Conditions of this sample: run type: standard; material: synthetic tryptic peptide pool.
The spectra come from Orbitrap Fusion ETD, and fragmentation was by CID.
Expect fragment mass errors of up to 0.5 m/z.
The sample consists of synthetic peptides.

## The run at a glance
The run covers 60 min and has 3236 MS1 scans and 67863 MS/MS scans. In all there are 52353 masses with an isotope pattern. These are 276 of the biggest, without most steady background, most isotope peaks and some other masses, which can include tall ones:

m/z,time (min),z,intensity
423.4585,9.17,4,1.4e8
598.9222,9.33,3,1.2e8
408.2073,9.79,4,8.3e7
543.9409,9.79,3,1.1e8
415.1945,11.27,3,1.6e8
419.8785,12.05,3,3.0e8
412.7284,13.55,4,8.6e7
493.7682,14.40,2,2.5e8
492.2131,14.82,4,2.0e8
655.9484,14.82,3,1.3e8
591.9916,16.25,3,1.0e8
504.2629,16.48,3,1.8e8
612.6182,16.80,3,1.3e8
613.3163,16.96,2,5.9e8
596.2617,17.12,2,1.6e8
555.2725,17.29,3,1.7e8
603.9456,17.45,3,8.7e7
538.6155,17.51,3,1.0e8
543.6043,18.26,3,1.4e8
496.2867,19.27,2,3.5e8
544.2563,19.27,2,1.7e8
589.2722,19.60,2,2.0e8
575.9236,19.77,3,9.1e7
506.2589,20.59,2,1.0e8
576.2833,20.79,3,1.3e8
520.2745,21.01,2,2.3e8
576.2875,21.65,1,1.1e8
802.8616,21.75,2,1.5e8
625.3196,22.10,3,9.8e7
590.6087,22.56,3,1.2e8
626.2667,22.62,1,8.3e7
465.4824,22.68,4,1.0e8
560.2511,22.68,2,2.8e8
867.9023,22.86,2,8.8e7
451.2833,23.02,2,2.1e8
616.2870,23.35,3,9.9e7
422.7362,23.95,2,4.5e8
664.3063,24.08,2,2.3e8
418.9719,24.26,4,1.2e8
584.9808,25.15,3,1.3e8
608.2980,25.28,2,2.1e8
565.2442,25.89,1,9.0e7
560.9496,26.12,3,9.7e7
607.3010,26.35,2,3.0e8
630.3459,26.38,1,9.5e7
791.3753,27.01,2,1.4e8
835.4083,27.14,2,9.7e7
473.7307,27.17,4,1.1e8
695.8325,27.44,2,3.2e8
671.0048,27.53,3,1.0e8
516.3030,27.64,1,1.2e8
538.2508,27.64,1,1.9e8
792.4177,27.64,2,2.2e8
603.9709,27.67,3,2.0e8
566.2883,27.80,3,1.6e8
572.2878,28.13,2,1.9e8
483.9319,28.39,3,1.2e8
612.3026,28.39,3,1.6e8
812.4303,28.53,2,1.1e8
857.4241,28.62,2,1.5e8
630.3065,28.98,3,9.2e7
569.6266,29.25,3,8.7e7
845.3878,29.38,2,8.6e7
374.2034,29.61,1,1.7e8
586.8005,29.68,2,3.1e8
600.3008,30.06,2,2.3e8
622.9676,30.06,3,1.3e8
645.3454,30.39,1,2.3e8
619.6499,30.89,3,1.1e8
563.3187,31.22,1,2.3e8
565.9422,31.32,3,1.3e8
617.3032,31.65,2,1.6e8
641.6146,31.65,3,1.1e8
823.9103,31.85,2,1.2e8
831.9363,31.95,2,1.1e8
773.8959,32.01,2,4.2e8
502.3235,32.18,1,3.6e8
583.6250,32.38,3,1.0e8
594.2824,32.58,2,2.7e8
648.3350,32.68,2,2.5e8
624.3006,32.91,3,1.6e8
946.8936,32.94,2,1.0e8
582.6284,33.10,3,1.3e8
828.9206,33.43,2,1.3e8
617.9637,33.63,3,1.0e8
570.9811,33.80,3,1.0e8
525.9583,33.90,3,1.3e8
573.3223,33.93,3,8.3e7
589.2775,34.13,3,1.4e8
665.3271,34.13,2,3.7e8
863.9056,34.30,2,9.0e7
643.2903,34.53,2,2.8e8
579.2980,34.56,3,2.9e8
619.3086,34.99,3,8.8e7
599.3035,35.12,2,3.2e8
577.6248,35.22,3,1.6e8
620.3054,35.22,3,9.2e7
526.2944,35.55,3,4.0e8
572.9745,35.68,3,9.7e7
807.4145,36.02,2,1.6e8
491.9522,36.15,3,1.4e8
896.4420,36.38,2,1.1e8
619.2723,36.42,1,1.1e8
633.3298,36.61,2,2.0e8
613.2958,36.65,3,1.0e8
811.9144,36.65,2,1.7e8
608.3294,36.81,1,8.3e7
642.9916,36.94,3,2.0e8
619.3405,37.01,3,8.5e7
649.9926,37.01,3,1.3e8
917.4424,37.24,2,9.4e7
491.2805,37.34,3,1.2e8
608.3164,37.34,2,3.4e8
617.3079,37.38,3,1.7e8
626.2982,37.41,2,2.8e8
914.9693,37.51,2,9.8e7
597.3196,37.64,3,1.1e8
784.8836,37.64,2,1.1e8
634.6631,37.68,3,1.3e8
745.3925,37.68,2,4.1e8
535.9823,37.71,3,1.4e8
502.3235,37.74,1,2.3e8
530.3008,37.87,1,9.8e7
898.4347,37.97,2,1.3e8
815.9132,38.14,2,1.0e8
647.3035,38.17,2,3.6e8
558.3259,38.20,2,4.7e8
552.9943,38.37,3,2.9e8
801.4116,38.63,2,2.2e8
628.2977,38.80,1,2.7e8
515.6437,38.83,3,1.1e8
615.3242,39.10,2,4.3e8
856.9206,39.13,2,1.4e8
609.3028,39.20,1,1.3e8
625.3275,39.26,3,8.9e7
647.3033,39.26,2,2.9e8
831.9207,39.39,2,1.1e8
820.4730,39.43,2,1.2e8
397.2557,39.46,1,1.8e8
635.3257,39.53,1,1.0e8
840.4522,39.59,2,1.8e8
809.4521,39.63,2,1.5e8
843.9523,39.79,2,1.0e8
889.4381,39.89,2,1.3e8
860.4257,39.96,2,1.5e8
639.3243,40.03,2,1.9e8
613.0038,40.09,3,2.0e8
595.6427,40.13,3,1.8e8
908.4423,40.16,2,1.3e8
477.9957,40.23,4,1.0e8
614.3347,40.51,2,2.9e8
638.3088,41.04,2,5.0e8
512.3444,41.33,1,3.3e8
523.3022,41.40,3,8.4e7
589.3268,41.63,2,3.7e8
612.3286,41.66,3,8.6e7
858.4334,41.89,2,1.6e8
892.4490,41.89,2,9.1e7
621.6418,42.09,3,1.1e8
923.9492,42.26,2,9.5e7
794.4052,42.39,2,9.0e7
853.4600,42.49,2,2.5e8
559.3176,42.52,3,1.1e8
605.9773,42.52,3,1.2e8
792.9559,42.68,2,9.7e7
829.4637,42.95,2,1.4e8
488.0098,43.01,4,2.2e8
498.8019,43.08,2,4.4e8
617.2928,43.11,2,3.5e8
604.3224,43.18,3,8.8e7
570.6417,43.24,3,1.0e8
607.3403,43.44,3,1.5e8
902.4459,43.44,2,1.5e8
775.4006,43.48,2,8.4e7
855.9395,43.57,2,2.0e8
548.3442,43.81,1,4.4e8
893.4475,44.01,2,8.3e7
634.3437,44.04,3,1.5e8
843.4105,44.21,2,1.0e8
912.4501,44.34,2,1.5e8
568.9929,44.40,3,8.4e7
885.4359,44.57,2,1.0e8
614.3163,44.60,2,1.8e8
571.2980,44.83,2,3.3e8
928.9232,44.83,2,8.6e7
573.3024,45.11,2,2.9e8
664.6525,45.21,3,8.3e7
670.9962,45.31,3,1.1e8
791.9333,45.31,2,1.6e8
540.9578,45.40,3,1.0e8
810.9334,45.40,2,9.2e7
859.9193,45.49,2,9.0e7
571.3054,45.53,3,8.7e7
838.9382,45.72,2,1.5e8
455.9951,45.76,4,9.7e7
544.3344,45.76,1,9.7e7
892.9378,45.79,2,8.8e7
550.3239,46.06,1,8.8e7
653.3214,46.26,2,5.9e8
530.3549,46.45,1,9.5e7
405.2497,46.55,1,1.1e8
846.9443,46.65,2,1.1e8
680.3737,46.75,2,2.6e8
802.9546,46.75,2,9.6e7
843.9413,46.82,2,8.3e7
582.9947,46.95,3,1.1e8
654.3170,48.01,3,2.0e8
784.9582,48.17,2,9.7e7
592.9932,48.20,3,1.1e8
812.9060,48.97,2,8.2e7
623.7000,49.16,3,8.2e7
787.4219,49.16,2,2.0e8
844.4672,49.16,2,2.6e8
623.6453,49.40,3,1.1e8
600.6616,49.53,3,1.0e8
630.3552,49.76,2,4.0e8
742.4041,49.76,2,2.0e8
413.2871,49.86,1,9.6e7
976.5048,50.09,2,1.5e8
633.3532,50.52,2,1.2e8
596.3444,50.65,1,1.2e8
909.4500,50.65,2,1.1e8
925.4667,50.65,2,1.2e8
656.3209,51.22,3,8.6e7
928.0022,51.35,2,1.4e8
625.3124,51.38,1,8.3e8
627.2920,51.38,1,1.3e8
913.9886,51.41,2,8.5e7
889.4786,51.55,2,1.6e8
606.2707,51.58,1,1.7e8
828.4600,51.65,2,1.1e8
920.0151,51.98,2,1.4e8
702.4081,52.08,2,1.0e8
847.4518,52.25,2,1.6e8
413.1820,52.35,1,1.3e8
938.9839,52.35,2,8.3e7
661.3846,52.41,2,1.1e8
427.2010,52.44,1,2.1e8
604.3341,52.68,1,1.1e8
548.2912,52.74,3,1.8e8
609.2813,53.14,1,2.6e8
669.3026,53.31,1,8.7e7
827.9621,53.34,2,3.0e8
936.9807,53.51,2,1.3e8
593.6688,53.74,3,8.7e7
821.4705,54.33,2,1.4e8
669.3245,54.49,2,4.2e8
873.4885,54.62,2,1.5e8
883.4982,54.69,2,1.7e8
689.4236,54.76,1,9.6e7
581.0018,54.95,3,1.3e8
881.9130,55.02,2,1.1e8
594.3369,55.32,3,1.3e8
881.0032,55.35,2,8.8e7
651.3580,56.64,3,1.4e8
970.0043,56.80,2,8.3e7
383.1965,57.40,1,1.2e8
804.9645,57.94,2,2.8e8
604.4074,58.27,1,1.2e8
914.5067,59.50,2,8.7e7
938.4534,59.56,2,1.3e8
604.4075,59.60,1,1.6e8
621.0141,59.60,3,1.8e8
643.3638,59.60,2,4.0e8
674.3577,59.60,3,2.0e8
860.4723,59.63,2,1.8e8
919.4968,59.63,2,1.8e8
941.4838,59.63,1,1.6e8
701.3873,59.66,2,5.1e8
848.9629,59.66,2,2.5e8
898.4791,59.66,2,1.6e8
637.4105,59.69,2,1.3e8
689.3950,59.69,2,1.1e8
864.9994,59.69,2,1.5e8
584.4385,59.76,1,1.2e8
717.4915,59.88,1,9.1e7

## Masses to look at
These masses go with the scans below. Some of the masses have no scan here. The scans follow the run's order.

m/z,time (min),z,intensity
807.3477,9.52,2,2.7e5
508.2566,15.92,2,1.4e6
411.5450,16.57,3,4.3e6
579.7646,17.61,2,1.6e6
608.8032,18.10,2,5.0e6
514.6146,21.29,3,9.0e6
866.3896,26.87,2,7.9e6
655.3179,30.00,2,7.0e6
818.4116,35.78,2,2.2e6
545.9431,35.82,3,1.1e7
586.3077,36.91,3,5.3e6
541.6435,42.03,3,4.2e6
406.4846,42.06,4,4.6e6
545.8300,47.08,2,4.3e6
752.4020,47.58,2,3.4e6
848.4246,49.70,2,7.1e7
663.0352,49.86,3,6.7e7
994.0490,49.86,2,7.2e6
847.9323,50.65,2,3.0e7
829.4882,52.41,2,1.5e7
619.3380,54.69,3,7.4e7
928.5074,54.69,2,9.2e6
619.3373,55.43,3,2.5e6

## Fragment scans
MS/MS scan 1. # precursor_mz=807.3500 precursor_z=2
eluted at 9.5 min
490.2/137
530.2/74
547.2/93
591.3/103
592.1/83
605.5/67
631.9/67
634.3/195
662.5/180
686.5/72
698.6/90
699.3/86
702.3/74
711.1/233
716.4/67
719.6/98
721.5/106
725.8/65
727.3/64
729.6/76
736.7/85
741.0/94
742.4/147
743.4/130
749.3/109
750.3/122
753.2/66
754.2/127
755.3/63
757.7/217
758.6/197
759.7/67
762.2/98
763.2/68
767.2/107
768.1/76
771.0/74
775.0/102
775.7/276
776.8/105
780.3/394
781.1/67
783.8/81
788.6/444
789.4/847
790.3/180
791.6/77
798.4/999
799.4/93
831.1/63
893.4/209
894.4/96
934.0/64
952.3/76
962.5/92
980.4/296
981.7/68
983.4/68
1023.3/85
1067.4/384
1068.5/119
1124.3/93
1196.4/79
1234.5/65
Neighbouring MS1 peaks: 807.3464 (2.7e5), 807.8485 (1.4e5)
Annotation:
490.2,y4+
591.3,y5+
662.5,y6+
749.3,y7+
893.4,y9+
980.4,y10+
1067.4,y11+
1196.4,y12+
699.3,y14++
547.2,b5+
634.3,b6+
952.3,b10+
1023.3,b11+
1124.3,b12+
789.4,y8-NH3+
530.2,b5-NH3+
1234.5,b13-H2O+
780.3,a8+
798.4,parent-H2O++
894.4,y9+ iso1
1068.5,y11+ iso1
Likeliest peptide: DTSNESSSGSATQNTK
Chance of being right: 99%

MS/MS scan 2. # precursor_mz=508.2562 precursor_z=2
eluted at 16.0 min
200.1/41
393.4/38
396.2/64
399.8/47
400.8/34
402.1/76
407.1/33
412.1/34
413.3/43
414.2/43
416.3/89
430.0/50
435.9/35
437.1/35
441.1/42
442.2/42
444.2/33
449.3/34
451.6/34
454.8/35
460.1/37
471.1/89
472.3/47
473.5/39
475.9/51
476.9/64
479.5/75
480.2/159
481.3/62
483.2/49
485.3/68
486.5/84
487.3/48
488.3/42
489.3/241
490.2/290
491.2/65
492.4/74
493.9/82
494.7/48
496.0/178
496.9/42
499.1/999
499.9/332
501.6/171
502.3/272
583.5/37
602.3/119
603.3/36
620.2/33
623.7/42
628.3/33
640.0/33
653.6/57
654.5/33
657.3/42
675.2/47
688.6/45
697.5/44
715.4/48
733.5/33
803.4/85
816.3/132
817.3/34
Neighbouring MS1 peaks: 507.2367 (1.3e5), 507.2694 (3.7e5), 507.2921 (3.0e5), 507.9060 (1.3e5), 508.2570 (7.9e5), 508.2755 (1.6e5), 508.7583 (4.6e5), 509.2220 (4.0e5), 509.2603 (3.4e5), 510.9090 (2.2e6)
Annotation:
602.3,y6+
715.4,y7+
816.3,y8+
471.1,b5+
396.2,b4-H2O+
499.1,parent-H2O++
603.3,y6+ iso1
817.3,y8+ iso1
Likeliest peptide: AQTIGPDDAK
Chance of being right: 90%

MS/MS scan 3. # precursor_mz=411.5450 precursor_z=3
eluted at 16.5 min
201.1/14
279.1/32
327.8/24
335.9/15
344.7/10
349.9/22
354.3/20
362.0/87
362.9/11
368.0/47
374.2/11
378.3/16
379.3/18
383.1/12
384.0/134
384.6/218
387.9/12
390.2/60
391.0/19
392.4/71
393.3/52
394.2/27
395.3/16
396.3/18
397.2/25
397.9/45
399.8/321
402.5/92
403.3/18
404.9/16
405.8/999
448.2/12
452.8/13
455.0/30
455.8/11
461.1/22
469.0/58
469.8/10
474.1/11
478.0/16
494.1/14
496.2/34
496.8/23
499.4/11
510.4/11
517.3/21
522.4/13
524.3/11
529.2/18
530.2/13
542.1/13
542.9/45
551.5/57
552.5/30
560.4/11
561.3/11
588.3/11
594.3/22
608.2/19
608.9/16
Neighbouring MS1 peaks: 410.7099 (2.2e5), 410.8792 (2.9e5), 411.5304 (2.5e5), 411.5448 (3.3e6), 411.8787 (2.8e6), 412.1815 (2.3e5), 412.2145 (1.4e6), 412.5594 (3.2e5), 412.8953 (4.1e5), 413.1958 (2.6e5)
Annotation: no ion series assigned
Likeliest peptide: unassigned

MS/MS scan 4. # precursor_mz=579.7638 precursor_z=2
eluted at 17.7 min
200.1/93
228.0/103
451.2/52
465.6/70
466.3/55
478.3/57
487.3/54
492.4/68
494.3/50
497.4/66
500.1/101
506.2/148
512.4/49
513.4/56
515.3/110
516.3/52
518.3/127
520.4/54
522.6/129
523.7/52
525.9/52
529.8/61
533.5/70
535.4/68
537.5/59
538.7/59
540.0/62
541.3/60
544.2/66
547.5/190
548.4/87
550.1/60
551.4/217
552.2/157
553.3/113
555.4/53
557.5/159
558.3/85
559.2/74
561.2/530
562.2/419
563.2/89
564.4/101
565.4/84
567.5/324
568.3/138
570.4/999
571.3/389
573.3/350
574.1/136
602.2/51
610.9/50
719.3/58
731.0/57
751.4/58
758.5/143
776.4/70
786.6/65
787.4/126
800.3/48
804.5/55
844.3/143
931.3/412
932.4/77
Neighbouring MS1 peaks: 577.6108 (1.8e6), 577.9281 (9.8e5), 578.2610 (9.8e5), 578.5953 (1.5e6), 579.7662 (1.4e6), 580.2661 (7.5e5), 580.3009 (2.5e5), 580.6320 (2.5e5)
Annotation:
602.2,y5+
787.4,y7+
844.3,y8+
931.3,y9+
466.3,y9++
228.0,b2+
557.5,b6+
751.4,b8+
506.2,b10++
200.1,a2+
570.4,parent-H2O++
932.4,y9+ iso1
Likeliest peptide: NLSGGQGHIM(+15.99)E
Chance of being right: 99%

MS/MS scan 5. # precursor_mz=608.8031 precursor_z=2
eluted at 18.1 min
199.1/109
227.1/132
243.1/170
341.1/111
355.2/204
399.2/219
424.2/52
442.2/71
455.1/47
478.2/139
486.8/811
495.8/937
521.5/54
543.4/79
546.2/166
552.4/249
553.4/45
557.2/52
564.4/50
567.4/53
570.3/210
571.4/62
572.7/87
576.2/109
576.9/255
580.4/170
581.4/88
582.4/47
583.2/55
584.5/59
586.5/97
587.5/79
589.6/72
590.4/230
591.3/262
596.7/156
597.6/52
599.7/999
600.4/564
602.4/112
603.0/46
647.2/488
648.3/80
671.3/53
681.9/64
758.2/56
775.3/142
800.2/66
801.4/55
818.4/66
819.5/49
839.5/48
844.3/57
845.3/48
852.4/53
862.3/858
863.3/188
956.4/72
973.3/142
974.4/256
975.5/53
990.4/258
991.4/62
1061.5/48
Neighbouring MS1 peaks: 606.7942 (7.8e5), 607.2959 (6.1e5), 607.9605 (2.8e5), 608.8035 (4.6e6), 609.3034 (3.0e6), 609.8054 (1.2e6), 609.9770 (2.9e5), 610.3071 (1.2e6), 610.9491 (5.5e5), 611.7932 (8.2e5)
Annotation:
243.1,y2+
399.2,y4+
546.2,y5+
647.2,y6+
775.3,y7+
862.3,y8+
990.4,y9+
495.8,y9++
227.1,b2+
355.2,b3+
442.2,b4+
570.3,b5+
671.3,b6+
818.4,b7+
974.4,b9+
1061.5,b10+
758.2,y7-NH3+
844.3,y8-H2O+
973.3,y9-NH3+
486.8,y9-H2O++
424.2,b4-H2O+
956.4,b9-H2O+
199.1,a2+
552.4,y10++ or b5-H2O+
599.7,parent-H2O++
571.4,b5+ iso1
648.3,y6+ iso1
863.3,y8+ iso1
975.5,b9+ iso1
991.4,y9+ iso1
Likeliest peptide: LLQSQTM(+15.99)GVSH
Chance of being right: 99%

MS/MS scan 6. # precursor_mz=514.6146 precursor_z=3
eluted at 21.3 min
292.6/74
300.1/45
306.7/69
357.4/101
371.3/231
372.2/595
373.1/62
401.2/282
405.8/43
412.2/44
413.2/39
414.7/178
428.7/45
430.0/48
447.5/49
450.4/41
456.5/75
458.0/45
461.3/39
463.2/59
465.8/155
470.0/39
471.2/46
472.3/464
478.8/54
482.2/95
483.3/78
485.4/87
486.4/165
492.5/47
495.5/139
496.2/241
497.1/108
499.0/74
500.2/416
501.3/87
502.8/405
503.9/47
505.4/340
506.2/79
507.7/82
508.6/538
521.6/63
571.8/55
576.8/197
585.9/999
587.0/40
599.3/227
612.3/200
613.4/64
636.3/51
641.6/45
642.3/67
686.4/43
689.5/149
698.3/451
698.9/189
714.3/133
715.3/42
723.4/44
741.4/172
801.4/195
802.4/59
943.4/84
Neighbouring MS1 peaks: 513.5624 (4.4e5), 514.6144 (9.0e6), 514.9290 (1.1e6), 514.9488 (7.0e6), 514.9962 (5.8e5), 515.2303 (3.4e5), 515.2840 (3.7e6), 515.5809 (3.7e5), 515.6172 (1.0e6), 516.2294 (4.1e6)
Annotation:
372.2,y3+
500.2,y4+
599.3,y5+
300.1,y5++
714.3,y6+
801.4,y7+
401.2,y7++
465.8,y8++
612.3,b6+
741.4,b7+
371.3,b7++
414.7,b8++
943.4,b9+
472.3,b9++
585.9,b11++
698.3,b13++
482.2,y4-H2O+
496.2,b5-NH3+
723.4,b7-H2O+
576.8,b11-H2O++
689.5,b13-H2O++
508.6,parent-H2O+++
373.1,y3+ iso1
497.1,b5-NH3+ iso1
501.3,y4+ iso1
613.4,b6+ iso1
715.3,y6+ iso1
802.4,y7+ iso1
Likeliest peptide: VRSLGVESDVQPQK
Chance of being right: 99%

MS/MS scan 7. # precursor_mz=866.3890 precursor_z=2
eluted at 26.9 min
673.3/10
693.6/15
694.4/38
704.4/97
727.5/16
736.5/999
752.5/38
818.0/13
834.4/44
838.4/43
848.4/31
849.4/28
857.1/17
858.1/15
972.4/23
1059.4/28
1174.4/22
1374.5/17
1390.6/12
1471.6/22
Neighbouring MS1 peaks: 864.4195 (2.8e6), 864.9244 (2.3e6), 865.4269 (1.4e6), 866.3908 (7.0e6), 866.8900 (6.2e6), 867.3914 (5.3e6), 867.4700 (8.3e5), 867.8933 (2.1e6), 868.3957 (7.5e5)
Annotation:
1471.6,y12+
736.5,y12++
694.4,b6-NH3+
Likeliest peptide: PYPPQQYSSFQM(+15.99)DK
Chance of being right: 90%

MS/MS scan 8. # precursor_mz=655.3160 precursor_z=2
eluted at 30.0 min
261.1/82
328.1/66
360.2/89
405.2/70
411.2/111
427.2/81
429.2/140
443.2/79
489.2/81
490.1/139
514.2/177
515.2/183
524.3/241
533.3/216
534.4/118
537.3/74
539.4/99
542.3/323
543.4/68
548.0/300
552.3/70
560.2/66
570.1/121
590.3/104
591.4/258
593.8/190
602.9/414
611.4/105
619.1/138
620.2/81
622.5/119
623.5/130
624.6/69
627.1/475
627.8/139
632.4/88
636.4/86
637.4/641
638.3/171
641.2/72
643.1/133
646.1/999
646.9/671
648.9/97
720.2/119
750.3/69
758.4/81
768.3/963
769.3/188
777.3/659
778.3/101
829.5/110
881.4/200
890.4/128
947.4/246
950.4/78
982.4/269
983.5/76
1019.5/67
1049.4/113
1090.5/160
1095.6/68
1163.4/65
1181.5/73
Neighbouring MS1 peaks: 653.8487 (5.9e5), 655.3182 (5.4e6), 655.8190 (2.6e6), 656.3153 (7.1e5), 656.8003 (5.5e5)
Annotation:
768.3,y7+
881.4,y8+
982.4,y9+
1095.6,y10+
548.0,y10++
328.1,b3+
429.2,b4+
542.3,b5+
890.4,b8+
1019.5,b9+
1090.5,b10+
602.9,b11++
750.3,y7-H2O+
411.2,b4-H2O+
524.3,b5-H2O+
758.4,b7-H2O+
514.2,a5+
646.1,parent-H2O++
543.4,b5+ iso1
769.3,y7+ iso1
983.5,y9+ iso1
Likeliest peptide: VDITLPHNEANS
Chance of being right: 90%

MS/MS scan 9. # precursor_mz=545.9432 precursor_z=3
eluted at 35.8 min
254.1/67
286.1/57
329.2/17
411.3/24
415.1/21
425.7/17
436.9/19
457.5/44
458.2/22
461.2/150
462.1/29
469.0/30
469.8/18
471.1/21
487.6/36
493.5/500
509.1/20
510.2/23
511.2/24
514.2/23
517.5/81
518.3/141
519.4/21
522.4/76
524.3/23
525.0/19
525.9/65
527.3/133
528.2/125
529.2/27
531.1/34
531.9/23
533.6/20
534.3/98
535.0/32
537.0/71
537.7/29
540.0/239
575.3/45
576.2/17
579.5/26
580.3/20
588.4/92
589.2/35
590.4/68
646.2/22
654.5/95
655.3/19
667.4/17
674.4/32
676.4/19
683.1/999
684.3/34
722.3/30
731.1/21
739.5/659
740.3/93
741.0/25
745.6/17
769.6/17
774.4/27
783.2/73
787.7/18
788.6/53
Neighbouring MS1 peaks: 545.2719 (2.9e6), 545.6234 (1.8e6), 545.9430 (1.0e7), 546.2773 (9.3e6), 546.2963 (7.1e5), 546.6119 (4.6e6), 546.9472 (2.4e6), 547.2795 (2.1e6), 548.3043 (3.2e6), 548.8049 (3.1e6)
Annotation:
461.2,y4+
575.3,y5+
722.3,y6+
525.9,y9++
590.4,y10++
654.5,y11++
683.1,y12++
739.5,y13++
493.5,y13+++
588.4,b11++
540.0,parent-H2O+++
462.1,y4+ iso1
576.2,y5+ iso1
Likeliest peptide: ASIGQELSKFNPC(+57.02)GK
Chance of being right: 99%

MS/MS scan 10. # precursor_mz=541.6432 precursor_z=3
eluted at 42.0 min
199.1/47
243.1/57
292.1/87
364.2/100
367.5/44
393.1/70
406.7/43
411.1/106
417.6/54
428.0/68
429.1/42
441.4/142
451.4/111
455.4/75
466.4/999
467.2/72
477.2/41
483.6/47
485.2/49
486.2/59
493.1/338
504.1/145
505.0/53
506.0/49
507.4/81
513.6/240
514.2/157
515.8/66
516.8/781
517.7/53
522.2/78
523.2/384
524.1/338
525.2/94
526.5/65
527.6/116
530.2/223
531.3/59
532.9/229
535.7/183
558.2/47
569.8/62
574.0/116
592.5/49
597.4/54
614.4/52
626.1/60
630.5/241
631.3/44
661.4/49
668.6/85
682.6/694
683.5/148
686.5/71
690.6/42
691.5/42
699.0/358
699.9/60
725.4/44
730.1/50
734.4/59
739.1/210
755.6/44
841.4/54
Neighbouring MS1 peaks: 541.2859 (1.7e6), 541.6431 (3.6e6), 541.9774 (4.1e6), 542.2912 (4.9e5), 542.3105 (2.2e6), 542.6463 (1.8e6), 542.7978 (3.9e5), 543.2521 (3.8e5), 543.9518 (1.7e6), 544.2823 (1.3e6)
Annotation:
597.4,y6+
734.4,y7+
574.0,y10++
630.5,y11++
699.0,y12++
466.4,y12+++
755.6,y13++
504.1,y13+++
364.2,b3+
477.2,b4+
514.2,b8++
682.6,b11++
739.1,b12++
493.1,b12+++
516.8,b13+++
535.7,parent-H2O+++
Likeliest peptide: LLHLIWIHAEHLAG
Chance of being right: 99%

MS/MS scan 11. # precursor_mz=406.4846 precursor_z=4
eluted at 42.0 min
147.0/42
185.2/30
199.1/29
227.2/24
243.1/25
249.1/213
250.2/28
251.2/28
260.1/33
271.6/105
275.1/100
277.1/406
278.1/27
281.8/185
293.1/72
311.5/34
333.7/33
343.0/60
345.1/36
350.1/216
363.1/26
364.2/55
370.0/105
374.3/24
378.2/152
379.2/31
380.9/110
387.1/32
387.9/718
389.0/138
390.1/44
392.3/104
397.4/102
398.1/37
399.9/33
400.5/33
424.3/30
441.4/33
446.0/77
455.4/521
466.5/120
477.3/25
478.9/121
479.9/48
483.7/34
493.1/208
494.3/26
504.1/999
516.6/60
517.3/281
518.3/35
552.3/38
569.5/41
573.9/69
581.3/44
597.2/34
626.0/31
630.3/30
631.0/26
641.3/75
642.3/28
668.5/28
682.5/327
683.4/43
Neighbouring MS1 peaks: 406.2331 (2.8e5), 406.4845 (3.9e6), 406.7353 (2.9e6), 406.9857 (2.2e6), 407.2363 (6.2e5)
The same neutral mass as scan 10, in a different charge state and at about the same time. The peaks in common include scan 10's b3+, b4+, b11++, b12+++, y12+++ and y13+++.
Annotation:
147.0,y2+
260.1,y3+
397.4,y4+
517.3,y9++
466.5,y12+++
504.1,y13+++
227.2,b2+
364.2,b3+
477.3,b4+
682.5,b11++
455.4,b11+++
493.1,b12+++
Likeliest peptide: LLHLIWIHAEHLAG
Chance of being right: 99%

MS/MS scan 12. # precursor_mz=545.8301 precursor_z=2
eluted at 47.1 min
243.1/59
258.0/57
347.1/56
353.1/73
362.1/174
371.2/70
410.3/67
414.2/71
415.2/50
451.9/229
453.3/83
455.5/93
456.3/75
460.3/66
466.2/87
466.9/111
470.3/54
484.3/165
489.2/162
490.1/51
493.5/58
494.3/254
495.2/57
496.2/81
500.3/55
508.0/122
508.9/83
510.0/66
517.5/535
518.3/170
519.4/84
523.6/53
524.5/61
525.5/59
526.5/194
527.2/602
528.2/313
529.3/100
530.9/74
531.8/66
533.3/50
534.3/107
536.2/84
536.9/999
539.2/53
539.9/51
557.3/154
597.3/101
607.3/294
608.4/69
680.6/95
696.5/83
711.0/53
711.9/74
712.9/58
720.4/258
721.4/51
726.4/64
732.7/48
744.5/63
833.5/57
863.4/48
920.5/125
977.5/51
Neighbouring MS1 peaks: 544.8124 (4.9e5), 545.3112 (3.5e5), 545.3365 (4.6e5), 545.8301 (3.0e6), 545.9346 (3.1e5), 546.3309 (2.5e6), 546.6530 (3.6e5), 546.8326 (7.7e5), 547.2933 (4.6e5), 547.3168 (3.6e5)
Annotation:
347.1,y3+
494.3,y4+
607.3,y5+
720.4,y6+
833.5,y7+
920.5,y8+
977.5,y9+
489.2,y9++
371.2,b4+
484.3,b5+
597.3,b6+
744.5,b7+
451.9,y8-H2O++
353.1,b4-H2O+
726.4,b7-H2O+
536.9,parent-H2O++
495.2,y4+ iso1
608.4,y5+ iso1
721.4,y6+ iso1
Likeliest peptide: LGSLLIFAEK
Chance of being right: 99%

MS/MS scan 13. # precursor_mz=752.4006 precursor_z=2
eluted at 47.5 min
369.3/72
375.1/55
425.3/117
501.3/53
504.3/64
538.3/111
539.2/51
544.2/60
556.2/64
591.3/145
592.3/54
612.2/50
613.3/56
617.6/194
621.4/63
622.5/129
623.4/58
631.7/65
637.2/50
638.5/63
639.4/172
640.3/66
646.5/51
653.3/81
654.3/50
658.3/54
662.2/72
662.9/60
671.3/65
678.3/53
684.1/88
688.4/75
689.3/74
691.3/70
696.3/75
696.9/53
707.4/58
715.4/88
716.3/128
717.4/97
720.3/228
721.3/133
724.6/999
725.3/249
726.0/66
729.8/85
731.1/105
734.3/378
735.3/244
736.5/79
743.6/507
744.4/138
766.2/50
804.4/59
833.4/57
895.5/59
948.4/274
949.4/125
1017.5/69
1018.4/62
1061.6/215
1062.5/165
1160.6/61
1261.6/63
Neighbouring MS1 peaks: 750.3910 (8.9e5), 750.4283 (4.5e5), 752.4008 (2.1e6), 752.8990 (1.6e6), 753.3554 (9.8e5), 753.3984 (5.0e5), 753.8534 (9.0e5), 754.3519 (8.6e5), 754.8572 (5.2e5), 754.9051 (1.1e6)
Annotation:
375.1,y3+
504.3,y4+
591.3,y5+
720.3,y6+
833.4,y7+
948.4,y8+
1061.6,y9+
1160.6,y10+
1261.6,y11+
556.2,b5+
671.3,b6+
622.5,y11-H2O++
425.3,b4-H2O+
538.3,b5-H2O+
653.3,b6-H2O+
895.5,b8-H2O+
743.6,parent-H2O++
539.2,b5-H2O+ iso1
592.3,y5+ iso1
721.3,y6+ iso1
949.4,y8+ iso1
1062.5,y9+ iso1
Likeliest peptide: ELTVIDLESEISR
Chance of being right: 99%

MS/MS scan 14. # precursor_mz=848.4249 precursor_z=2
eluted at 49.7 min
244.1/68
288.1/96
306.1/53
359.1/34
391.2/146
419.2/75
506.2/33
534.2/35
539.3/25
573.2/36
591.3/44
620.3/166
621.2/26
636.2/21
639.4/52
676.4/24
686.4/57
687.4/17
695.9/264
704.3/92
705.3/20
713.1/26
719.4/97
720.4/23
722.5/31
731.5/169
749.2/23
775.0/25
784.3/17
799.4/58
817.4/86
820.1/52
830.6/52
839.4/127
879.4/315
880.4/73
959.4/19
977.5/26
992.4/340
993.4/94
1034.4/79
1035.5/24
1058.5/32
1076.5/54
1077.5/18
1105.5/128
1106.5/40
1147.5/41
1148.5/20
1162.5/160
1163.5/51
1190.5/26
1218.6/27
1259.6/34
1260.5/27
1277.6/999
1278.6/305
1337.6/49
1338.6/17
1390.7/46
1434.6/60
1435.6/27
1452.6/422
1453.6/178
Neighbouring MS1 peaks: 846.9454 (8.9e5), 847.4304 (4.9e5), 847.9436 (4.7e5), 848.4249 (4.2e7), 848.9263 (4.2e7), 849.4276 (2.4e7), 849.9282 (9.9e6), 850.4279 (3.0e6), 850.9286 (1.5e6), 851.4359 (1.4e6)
Annotation:
244.1,y2+
359.1,y3+
620.3,y5+
719.4,y6+
879.4,y7+
992.4,y8+
1105.5,y9+
1162.5,y10+
1277.6,y11+
639.4,y11++
1390.7,y12+
695.9,y12++
731.5,y13++
775.0,y14++
306.1,b3+
419.2,b4+
534.2,b5+
591.3,b6+
704.3,b7+
817.4,b8+
977.5,b9+
1076.5,b10+
1190.5,b11+
1337.6,b12+
1452.6,b13+
1259.6,y11-H2O+
288.1,b3-H2O+
573.2,b6-H2O+
686.4,b7-H2O+
799.4,b8-H2O+
959.4,b9-H2O+
1058.5,b10-H2O+
1434.6,b13-H2O+
391.2,a4+
676.4,a7+
839.4,parent-H2O++
621.2,y5+ iso1
705.3,b7+ iso1
720.4,y6+ iso1
880.4,y7+ iso1
993.4,y8+ iso1
1077.5,b10+ iso1
1106.5,y9+ iso1
1163.5,y10+ iso1
1278.6,y11+ iso1
1338.6,b12+ iso1
1453.6,b13+ iso1
Likeliest peptide: FSAIN(+0.98)GLLC(+57.02)VNFDPK
Chance of being right: 99%

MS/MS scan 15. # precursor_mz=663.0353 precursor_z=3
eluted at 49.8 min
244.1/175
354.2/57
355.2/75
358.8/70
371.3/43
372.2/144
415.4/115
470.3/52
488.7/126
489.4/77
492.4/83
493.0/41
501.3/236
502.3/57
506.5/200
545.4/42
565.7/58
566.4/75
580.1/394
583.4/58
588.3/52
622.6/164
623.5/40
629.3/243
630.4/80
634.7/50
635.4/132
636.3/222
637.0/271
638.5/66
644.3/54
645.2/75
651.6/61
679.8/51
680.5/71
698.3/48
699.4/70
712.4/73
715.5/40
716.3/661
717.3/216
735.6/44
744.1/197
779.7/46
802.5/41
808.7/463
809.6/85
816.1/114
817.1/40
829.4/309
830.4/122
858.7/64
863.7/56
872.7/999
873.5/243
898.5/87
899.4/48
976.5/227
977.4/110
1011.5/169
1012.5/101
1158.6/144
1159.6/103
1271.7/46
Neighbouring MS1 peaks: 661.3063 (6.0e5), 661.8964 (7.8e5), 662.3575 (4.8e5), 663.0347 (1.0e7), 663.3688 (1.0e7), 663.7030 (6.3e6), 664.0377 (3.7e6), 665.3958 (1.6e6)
Annotation:
244.1,y2+
372.2,y3+
501.3,y4+
629.3,y5+
716.3,y6+
358.8,y6++
829.4,y7+
415.4,y7++
976.5,y8+
488.7,y8++
545.4,y9++
638.5,y10++
371.3,b3+
470.3,b4+
583.4,b5+
712.4,b6+
898.5,b7+
1011.5,b8+
506.5,b8++
1158.6,b9+
580.1,b9++
1271.7,b10+
636.3,b10++
679.8,b11++
744.1,b12++
872.7,b14++
355.2,y3-NH3+
698.3,y6-H2O+
699.4,y6-NH3+
566.4,b5-NH3+
808.7,b13++ or y13++
502.3,y4+ iso1
630.4,y5+ iso1
717.3,y6+ iso1
830.4,y7+ iso1
899.4,b7+ iso1
977.4,y8+ iso1
1012.5,b8+ iso1
1159.6,b9+ iso1
Likeliest peptide: IEKVLEWLFISQEQPK
Chance of being right: 99%

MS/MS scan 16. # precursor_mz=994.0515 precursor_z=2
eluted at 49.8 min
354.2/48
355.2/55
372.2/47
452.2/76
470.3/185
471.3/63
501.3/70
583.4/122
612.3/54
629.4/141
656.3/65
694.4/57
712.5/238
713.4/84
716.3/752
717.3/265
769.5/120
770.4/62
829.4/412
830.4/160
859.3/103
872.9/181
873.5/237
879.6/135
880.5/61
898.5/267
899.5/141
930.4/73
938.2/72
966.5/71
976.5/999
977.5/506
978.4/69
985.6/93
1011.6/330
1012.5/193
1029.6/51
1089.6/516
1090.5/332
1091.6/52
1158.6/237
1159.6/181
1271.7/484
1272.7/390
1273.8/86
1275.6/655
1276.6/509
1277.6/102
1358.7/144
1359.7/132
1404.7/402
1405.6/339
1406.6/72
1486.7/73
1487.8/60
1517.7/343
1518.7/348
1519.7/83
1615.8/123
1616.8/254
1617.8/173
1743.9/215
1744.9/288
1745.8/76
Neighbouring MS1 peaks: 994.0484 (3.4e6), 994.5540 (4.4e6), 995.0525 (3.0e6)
The same neutral mass as scan 15, at another charge and at about the same time. Shared peaks include scan 15's b9+, b10+, y3+, y4+, y5+, y6+, y7+ and y8+.
Annotation:
372.2,y3+
501.3,y4+
629.4,y5+
716.3,y6+
829.4,y7+
976.5,y8+
1089.6,y9+
1275.6,y10+
1404.7,y11+
1517.7,y12+
1616.8,y13+
1744.9,y14+
470.3,b4+
583.4,b5+
712.5,b6+
898.5,b7+
1011.6,b8+
1158.6,b9+
1271.7,b10+
1358.7,b11+
1486.7,b12+
1615.8,b13+
1743.9,b14+
355.2,y3-NH3+
612.3,y5-NH3+
452.2,b4-H2O+
694.4,b6-H2O+
872.9,y14++ or b14++
471.3,b4+ iso1
713.4,b6+ iso1
717.3,y6+ iso1
830.4,y7+ iso1
899.5,b7+ iso1
977.5,y8+ iso1
1012.5,b8+ iso1
1090.5,y9+ iso1
1159.6,b9+ iso1
1272.7,b10+ iso1
1276.6,y10+ iso1
1359.7,b11+ iso1
1405.6,y11+ iso1
1487.8,b12+ iso1
1518.7,y12+ iso1
1617.8,y13+ iso1
1745.8,y14+ iso1
Likeliest peptide: IEKVLEWLFISQEQPK
Chance of being right: 99%

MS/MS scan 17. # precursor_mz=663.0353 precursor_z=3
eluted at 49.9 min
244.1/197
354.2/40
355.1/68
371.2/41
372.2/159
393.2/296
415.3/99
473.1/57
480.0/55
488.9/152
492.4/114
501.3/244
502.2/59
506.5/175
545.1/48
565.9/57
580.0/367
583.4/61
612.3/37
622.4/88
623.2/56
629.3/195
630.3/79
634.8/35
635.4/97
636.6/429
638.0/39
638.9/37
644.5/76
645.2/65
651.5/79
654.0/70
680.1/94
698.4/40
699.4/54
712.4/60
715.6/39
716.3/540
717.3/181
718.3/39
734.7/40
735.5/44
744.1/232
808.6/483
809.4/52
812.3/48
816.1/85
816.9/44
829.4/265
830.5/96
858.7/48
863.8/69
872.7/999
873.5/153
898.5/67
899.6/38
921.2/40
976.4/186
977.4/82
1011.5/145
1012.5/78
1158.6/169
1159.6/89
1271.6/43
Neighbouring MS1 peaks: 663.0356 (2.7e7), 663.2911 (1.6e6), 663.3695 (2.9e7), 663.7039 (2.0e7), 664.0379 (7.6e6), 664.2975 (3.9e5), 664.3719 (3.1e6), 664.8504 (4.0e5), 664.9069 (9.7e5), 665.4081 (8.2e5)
The same precursor as scan 15 and at about the same time. Shared peaks include scan 15's y3+, y4+, y5+, y6+, y7+, y7++, y8+ and y8++.
Annotation:
244.1,y2+
372.2,y3+
501.3,y4+
629.3,y5+
716.3,y6+
829.4,y7+
415.3,y7++
976.4,y8+
488.9,y8++
371.2,b3+
583.4,b5+
712.4,b6+
898.5,b7+
1011.5,b8+
506.5,b8++
1158.6,b9+
580.0,b9++
1271.6,b10+
636.6,b10++
680.1,b11++
744.1,b12++
808.6,b13++
872.7,b14++
921.2,b15++
355.1,y3-NH3+
612.3,y5-NH3+
698.4,y6-H2O+
699.4,y6-NH3+
502.2,y4+ iso1
630.3,y5+ iso1
717.3,y6+ iso1
830.5,y7+ iso1
899.6,b7+ iso1
977.4,y8+ iso1
1012.5,b8+ iso1
1159.6,b9+ iso1
Likeliest peptide: IEKVLEWLFISQEQPK
Chance of being right: 99%

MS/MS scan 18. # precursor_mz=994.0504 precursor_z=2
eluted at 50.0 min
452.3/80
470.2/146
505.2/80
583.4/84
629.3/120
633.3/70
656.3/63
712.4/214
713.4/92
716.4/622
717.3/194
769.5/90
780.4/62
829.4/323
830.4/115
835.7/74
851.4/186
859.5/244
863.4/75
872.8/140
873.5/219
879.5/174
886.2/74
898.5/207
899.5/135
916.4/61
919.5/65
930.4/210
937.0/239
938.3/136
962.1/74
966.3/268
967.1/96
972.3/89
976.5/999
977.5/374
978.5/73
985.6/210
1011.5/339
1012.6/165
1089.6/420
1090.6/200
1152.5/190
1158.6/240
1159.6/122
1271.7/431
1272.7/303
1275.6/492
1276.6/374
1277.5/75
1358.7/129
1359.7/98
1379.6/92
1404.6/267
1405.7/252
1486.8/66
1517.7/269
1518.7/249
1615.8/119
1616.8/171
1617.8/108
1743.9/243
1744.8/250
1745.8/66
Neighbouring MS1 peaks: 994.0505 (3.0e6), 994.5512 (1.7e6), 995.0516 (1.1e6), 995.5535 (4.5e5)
Same neutral mass as scan 15, at another charge and at about the same time. Shared peaks include that scan's b7+, b8+, b9+, b10+, y5+, y6+, y7+ and y8+.
Annotation:
629.3,y5+
716.4,y6+
829.4,y7+
976.5,y8+
1089.6,y9+
1275.6,y10+
1404.6,y11+
1517.7,y12+
1616.8,y13+
470.2,b4+
583.4,b5+
712.4,b6+
898.5,b7+
1011.5,b8+
1158.6,b9+
1271.7,b10+
1358.7,b11+
1486.8,b12+
1615.8,b13+
1743.9,b14+
452.3,b4-H2O+
713.4,b6+ iso1
717.3,y6+ iso1
830.4,y7+ iso1
899.5,b7+ iso1
977.5,y8+ iso1
1012.6,b8+ iso1
1090.6,y9+ iso1
1159.6,b9+ iso1
1272.7,b10+ iso1
1276.6,y10+ iso1
1359.7,b11+ iso1
1405.7,y11+ iso1
1518.7,y12+ iso1
1617.8,y13+ iso1
Likeliest peptide: IEKVLEWLFISQEQPK
Chance of being right: 99%

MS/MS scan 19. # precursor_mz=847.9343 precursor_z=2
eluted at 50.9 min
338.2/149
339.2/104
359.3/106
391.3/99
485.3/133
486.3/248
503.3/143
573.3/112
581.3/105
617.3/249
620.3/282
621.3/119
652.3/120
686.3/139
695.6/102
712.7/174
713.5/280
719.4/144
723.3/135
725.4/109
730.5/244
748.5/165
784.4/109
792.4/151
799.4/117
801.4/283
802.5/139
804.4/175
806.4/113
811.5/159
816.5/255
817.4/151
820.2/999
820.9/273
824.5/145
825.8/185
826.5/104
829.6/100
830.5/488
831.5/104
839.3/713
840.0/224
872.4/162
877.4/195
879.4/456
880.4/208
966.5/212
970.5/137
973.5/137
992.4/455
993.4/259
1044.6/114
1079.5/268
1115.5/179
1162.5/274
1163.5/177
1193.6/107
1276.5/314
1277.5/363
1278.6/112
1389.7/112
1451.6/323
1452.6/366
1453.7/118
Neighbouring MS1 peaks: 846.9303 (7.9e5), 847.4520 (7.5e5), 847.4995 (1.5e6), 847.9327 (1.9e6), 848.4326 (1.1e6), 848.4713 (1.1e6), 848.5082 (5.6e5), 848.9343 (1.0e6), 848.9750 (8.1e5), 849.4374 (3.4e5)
Relative to scan 14, the neutral mass is about 0.98 Da lighter. The peaks in common include that scan's y3+, y5+, y6+, y7+, y8+, y10+ and y12++.
Annotation:
359.3,y3+
620.3,y5+
719.4,y6+
879.4,y7+
992.4,y8+
1162.5,y10+
1276.5,y11+
1389.7,y12+
695.6,y12++
816.5,b8+
1451.6,b13+
573.3,b6-NH3+
686.3,b7-NH3+
799.4,b8-NH3+
391.3,a4+
839.3,parent-H2O++
621.3,y5+ iso1
817.4,b8+ iso1
880.4,y7+ iso1
993.4,y8+ iso1
1163.5,y10+ iso1
1452.6,b13+ iso1
Likeliest peptide: FSAINGLLC(+57.02)VNFDPK
Chance of being right: 99%

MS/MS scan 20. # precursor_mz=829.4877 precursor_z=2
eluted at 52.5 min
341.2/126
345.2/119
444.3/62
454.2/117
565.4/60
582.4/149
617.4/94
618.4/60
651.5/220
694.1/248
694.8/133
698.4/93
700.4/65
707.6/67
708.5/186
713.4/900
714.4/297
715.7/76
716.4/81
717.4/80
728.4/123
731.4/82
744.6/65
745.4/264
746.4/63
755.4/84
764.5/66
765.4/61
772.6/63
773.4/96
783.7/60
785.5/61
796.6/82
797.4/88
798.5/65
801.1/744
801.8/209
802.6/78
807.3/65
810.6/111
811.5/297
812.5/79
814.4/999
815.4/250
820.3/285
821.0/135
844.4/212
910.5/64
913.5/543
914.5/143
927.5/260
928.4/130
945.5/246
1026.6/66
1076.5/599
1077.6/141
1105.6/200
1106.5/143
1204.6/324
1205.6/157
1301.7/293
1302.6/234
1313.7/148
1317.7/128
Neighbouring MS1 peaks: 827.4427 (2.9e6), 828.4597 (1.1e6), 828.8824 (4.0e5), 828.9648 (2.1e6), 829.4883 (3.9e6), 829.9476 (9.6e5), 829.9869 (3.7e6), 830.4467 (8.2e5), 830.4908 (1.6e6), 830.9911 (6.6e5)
Annotation:
345.2,y3+
444.3,y4+
713.4,y7+
814.4,y8+
913.5,y9+
1076.5,y10+
1204.6,y11+
1317.7,y12+
341.2,b3+
454.2,b4+
582.4,b5+
745.4,b6+
844.4,b7+
945.5,b8+
1313.7,b12+
797.4,y8-NH3+
565.4,b5-NH3+
728.4,b6-NH3+
927.5,b8-H2O+
820.3,parent-H2O++
714.4,y7+ iso1
746.4,b6+ iso1
815.4,y8+ iso1
914.5,y9+ iso1
928.4,b8-H2O+ iso1
1077.6,y10+ iso1
1205.6,y11+ iso1
Likeliest peptide: INILQYVTPTAVGIR
Chance of being right: 99%

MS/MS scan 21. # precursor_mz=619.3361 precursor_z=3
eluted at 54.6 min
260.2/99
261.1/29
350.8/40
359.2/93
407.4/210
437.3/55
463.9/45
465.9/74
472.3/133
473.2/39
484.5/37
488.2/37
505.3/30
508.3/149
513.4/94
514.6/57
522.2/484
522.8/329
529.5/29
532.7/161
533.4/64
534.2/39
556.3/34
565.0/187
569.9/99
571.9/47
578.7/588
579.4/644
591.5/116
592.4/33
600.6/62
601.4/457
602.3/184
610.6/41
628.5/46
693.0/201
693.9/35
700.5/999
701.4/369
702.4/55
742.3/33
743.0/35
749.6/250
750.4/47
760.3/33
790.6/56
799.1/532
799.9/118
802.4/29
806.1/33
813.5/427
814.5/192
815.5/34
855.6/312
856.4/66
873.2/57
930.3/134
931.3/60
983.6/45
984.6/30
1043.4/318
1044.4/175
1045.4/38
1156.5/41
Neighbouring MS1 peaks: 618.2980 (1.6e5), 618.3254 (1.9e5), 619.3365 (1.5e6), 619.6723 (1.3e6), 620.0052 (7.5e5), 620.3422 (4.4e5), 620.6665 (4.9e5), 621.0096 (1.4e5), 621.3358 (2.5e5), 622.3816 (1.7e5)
Annotation:
260.2,y2+
359.2,y3+
472.3,y4+
601.4,y5+
700.5,y6+
350.8,y6++
813.5,y7+
407.4,y7++
463.9,y8++
983.6,y9+
532.7,y14+++
802.4,b6+
873.2,b7+
437.3,b7++
930.3,b8+
465.9,b8++
1043.4,b9+
522.2,b9++
1156.5,b10+
578.7,b10++
628.5,b11++
693.0,b12++
749.6,b13++
799.1,b14++
855.6,b15++
569.9,b10-H2O++
513.4,b9-H2O++ or b4+
473.2,y4+ iso1
602.3,y5+ iso1
701.4,y6+ iso1
814.5,y7+ iso1
931.3,b8+ iso1
984.6,y9+ iso1
1044.4,b9+ iso1
Likeliest peptide: IFHDC(+57.02)EAGLLVELVLK
Chance of being right: 99%

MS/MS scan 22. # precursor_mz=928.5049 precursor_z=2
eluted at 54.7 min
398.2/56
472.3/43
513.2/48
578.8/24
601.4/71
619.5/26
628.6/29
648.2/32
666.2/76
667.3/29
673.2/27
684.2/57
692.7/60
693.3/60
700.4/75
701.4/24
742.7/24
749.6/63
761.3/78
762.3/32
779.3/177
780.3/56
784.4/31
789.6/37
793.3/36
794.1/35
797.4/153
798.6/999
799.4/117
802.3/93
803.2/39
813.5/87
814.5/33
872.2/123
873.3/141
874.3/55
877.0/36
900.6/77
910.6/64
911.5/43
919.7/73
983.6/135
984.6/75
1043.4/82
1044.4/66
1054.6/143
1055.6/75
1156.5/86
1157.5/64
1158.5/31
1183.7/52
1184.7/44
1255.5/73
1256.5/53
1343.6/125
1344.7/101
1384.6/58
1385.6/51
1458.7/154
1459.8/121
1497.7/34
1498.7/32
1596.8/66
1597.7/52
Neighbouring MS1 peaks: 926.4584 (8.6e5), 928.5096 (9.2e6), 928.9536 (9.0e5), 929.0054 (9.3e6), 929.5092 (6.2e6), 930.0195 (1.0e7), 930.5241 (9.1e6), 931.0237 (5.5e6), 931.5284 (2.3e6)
Same neutral mass as scan 21, in a different charge state and at about the same time. Shared peaks include that scan's b7+, b9+, b10+, y4+, y5+, y6+, y7+ and y9+.
Annotation:
472.3,y4+
601.4,y5+
700.4,y6+
813.5,y7+
983.6,y9+
1054.6,y10+
1183.7,y11+
1343.6,y12+
1458.7,y13+
798.6,y14++
872.2,y15++
398.2,b3+
513.2,b4+
673.2,b5+
802.3,b6+
873.3,b7+
1043.4,b9+
1156.5,b10+
1255.5,b11+
1384.6,b12+
1497.7,b13+
1596.8,b14+
784.4,b6-H2O+
701.4,y6+ iso1
803.2,b6+ iso1
814.5,y7+ iso1
874.3,b7+ iso1
984.6,y9+ iso1
1044.4,b9+ iso1
1055.6,y10+ iso1
1157.5,b10+ iso1
1184.7,y11+ iso1
1256.5,b11+ iso1
1344.7,y12+ iso1
1385.6,b12+ iso1
1459.8,y13+ iso1
1498.7,b13+ iso1
1597.7,b14+ iso1
Likeliest peptide: IFHDC(+57.02)EAGLLVELVLK
Chance of being right: 99%

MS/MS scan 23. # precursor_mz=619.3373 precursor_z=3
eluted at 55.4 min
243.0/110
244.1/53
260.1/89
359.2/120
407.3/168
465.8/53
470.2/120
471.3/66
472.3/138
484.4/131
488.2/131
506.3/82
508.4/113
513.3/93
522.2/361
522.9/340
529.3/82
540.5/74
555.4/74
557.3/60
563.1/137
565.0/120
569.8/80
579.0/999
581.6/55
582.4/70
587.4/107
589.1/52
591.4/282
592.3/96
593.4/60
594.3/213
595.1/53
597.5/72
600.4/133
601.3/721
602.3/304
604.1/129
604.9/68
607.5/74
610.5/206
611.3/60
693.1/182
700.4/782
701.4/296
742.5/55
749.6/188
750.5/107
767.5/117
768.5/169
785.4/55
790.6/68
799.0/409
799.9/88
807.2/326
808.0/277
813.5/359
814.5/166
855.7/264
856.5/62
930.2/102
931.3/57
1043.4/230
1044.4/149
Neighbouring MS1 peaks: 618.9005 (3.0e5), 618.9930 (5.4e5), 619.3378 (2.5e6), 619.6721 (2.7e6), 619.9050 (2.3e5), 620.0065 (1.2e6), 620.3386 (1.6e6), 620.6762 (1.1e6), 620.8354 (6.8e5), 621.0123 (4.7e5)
The same precursor as scan 21. Shared peaks include that scan's b15++, y2+, y3+, y4+, y5+, y6+, y7+ and y7++.
Annotation:
260.1,y2+
359.2,y3+
472.3,y4+
601.3,y5+
700.4,y6+
813.5,y7+
407.3,y7++
930.2,b8+
465.8,b8++
1043.4,b9+
522.2,b9++
579.0,b10++
693.1,b12++
749.6,b13++
799.0,b14++
855.7,b15++
569.8,b10-H2O++
243.0,b2-H2O+ or y2-NH3+
513.3,b4+ or b9-H2O++
602.3,y5+ iso1
701.4,y6+ iso1
814.5,y7+ iso1
931.3,b8+ iso1
1044.4,b9+ iso1
Likeliest peptide: IFHDC(+57.02)EAGLLVELVLK
Chance of being right: 99%

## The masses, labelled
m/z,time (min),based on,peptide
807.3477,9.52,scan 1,DTSNESSSGSATQNTK
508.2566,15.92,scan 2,AQTIGPDDAK
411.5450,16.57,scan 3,unknown
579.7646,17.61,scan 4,NLSGGQGHIM(+15.99)E
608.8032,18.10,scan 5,LLQSQTM(+15.99)GVSH
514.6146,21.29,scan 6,VRSLGVESDVQPQK
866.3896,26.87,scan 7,PYPPQQYSSFQM(+15.99)DK
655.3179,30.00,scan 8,VDITLPHNEANS
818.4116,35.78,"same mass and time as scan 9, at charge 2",ASIGQELSKFNPC(+57.02)GK
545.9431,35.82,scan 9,ASIGQELSKFNPC(+57.02)GK
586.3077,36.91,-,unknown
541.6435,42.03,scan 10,LLHLIWIHAEHLAG
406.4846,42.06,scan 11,LLHLIWIHAEHLAG
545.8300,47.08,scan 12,LGSLLIFAEK
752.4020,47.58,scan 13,ELTVIDLESEISR
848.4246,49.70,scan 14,FSAIN(+0.98)GLLC(+57.02)VNFDPK
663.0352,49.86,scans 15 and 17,IEKVLEWLFISQEQPK
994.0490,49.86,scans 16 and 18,IEKVLEWLFISQEQPK
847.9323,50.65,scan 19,FSAINGLLC(+57.02)VNFDPK
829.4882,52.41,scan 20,INILQYVTPTAVGIR
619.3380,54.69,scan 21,IFHDC(+57.02)EAGLLVELVLK
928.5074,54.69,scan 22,IFHDC(+57.02)EAGLLVELVLK
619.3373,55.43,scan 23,IFHDC(+57.02)EAGLLVELVLK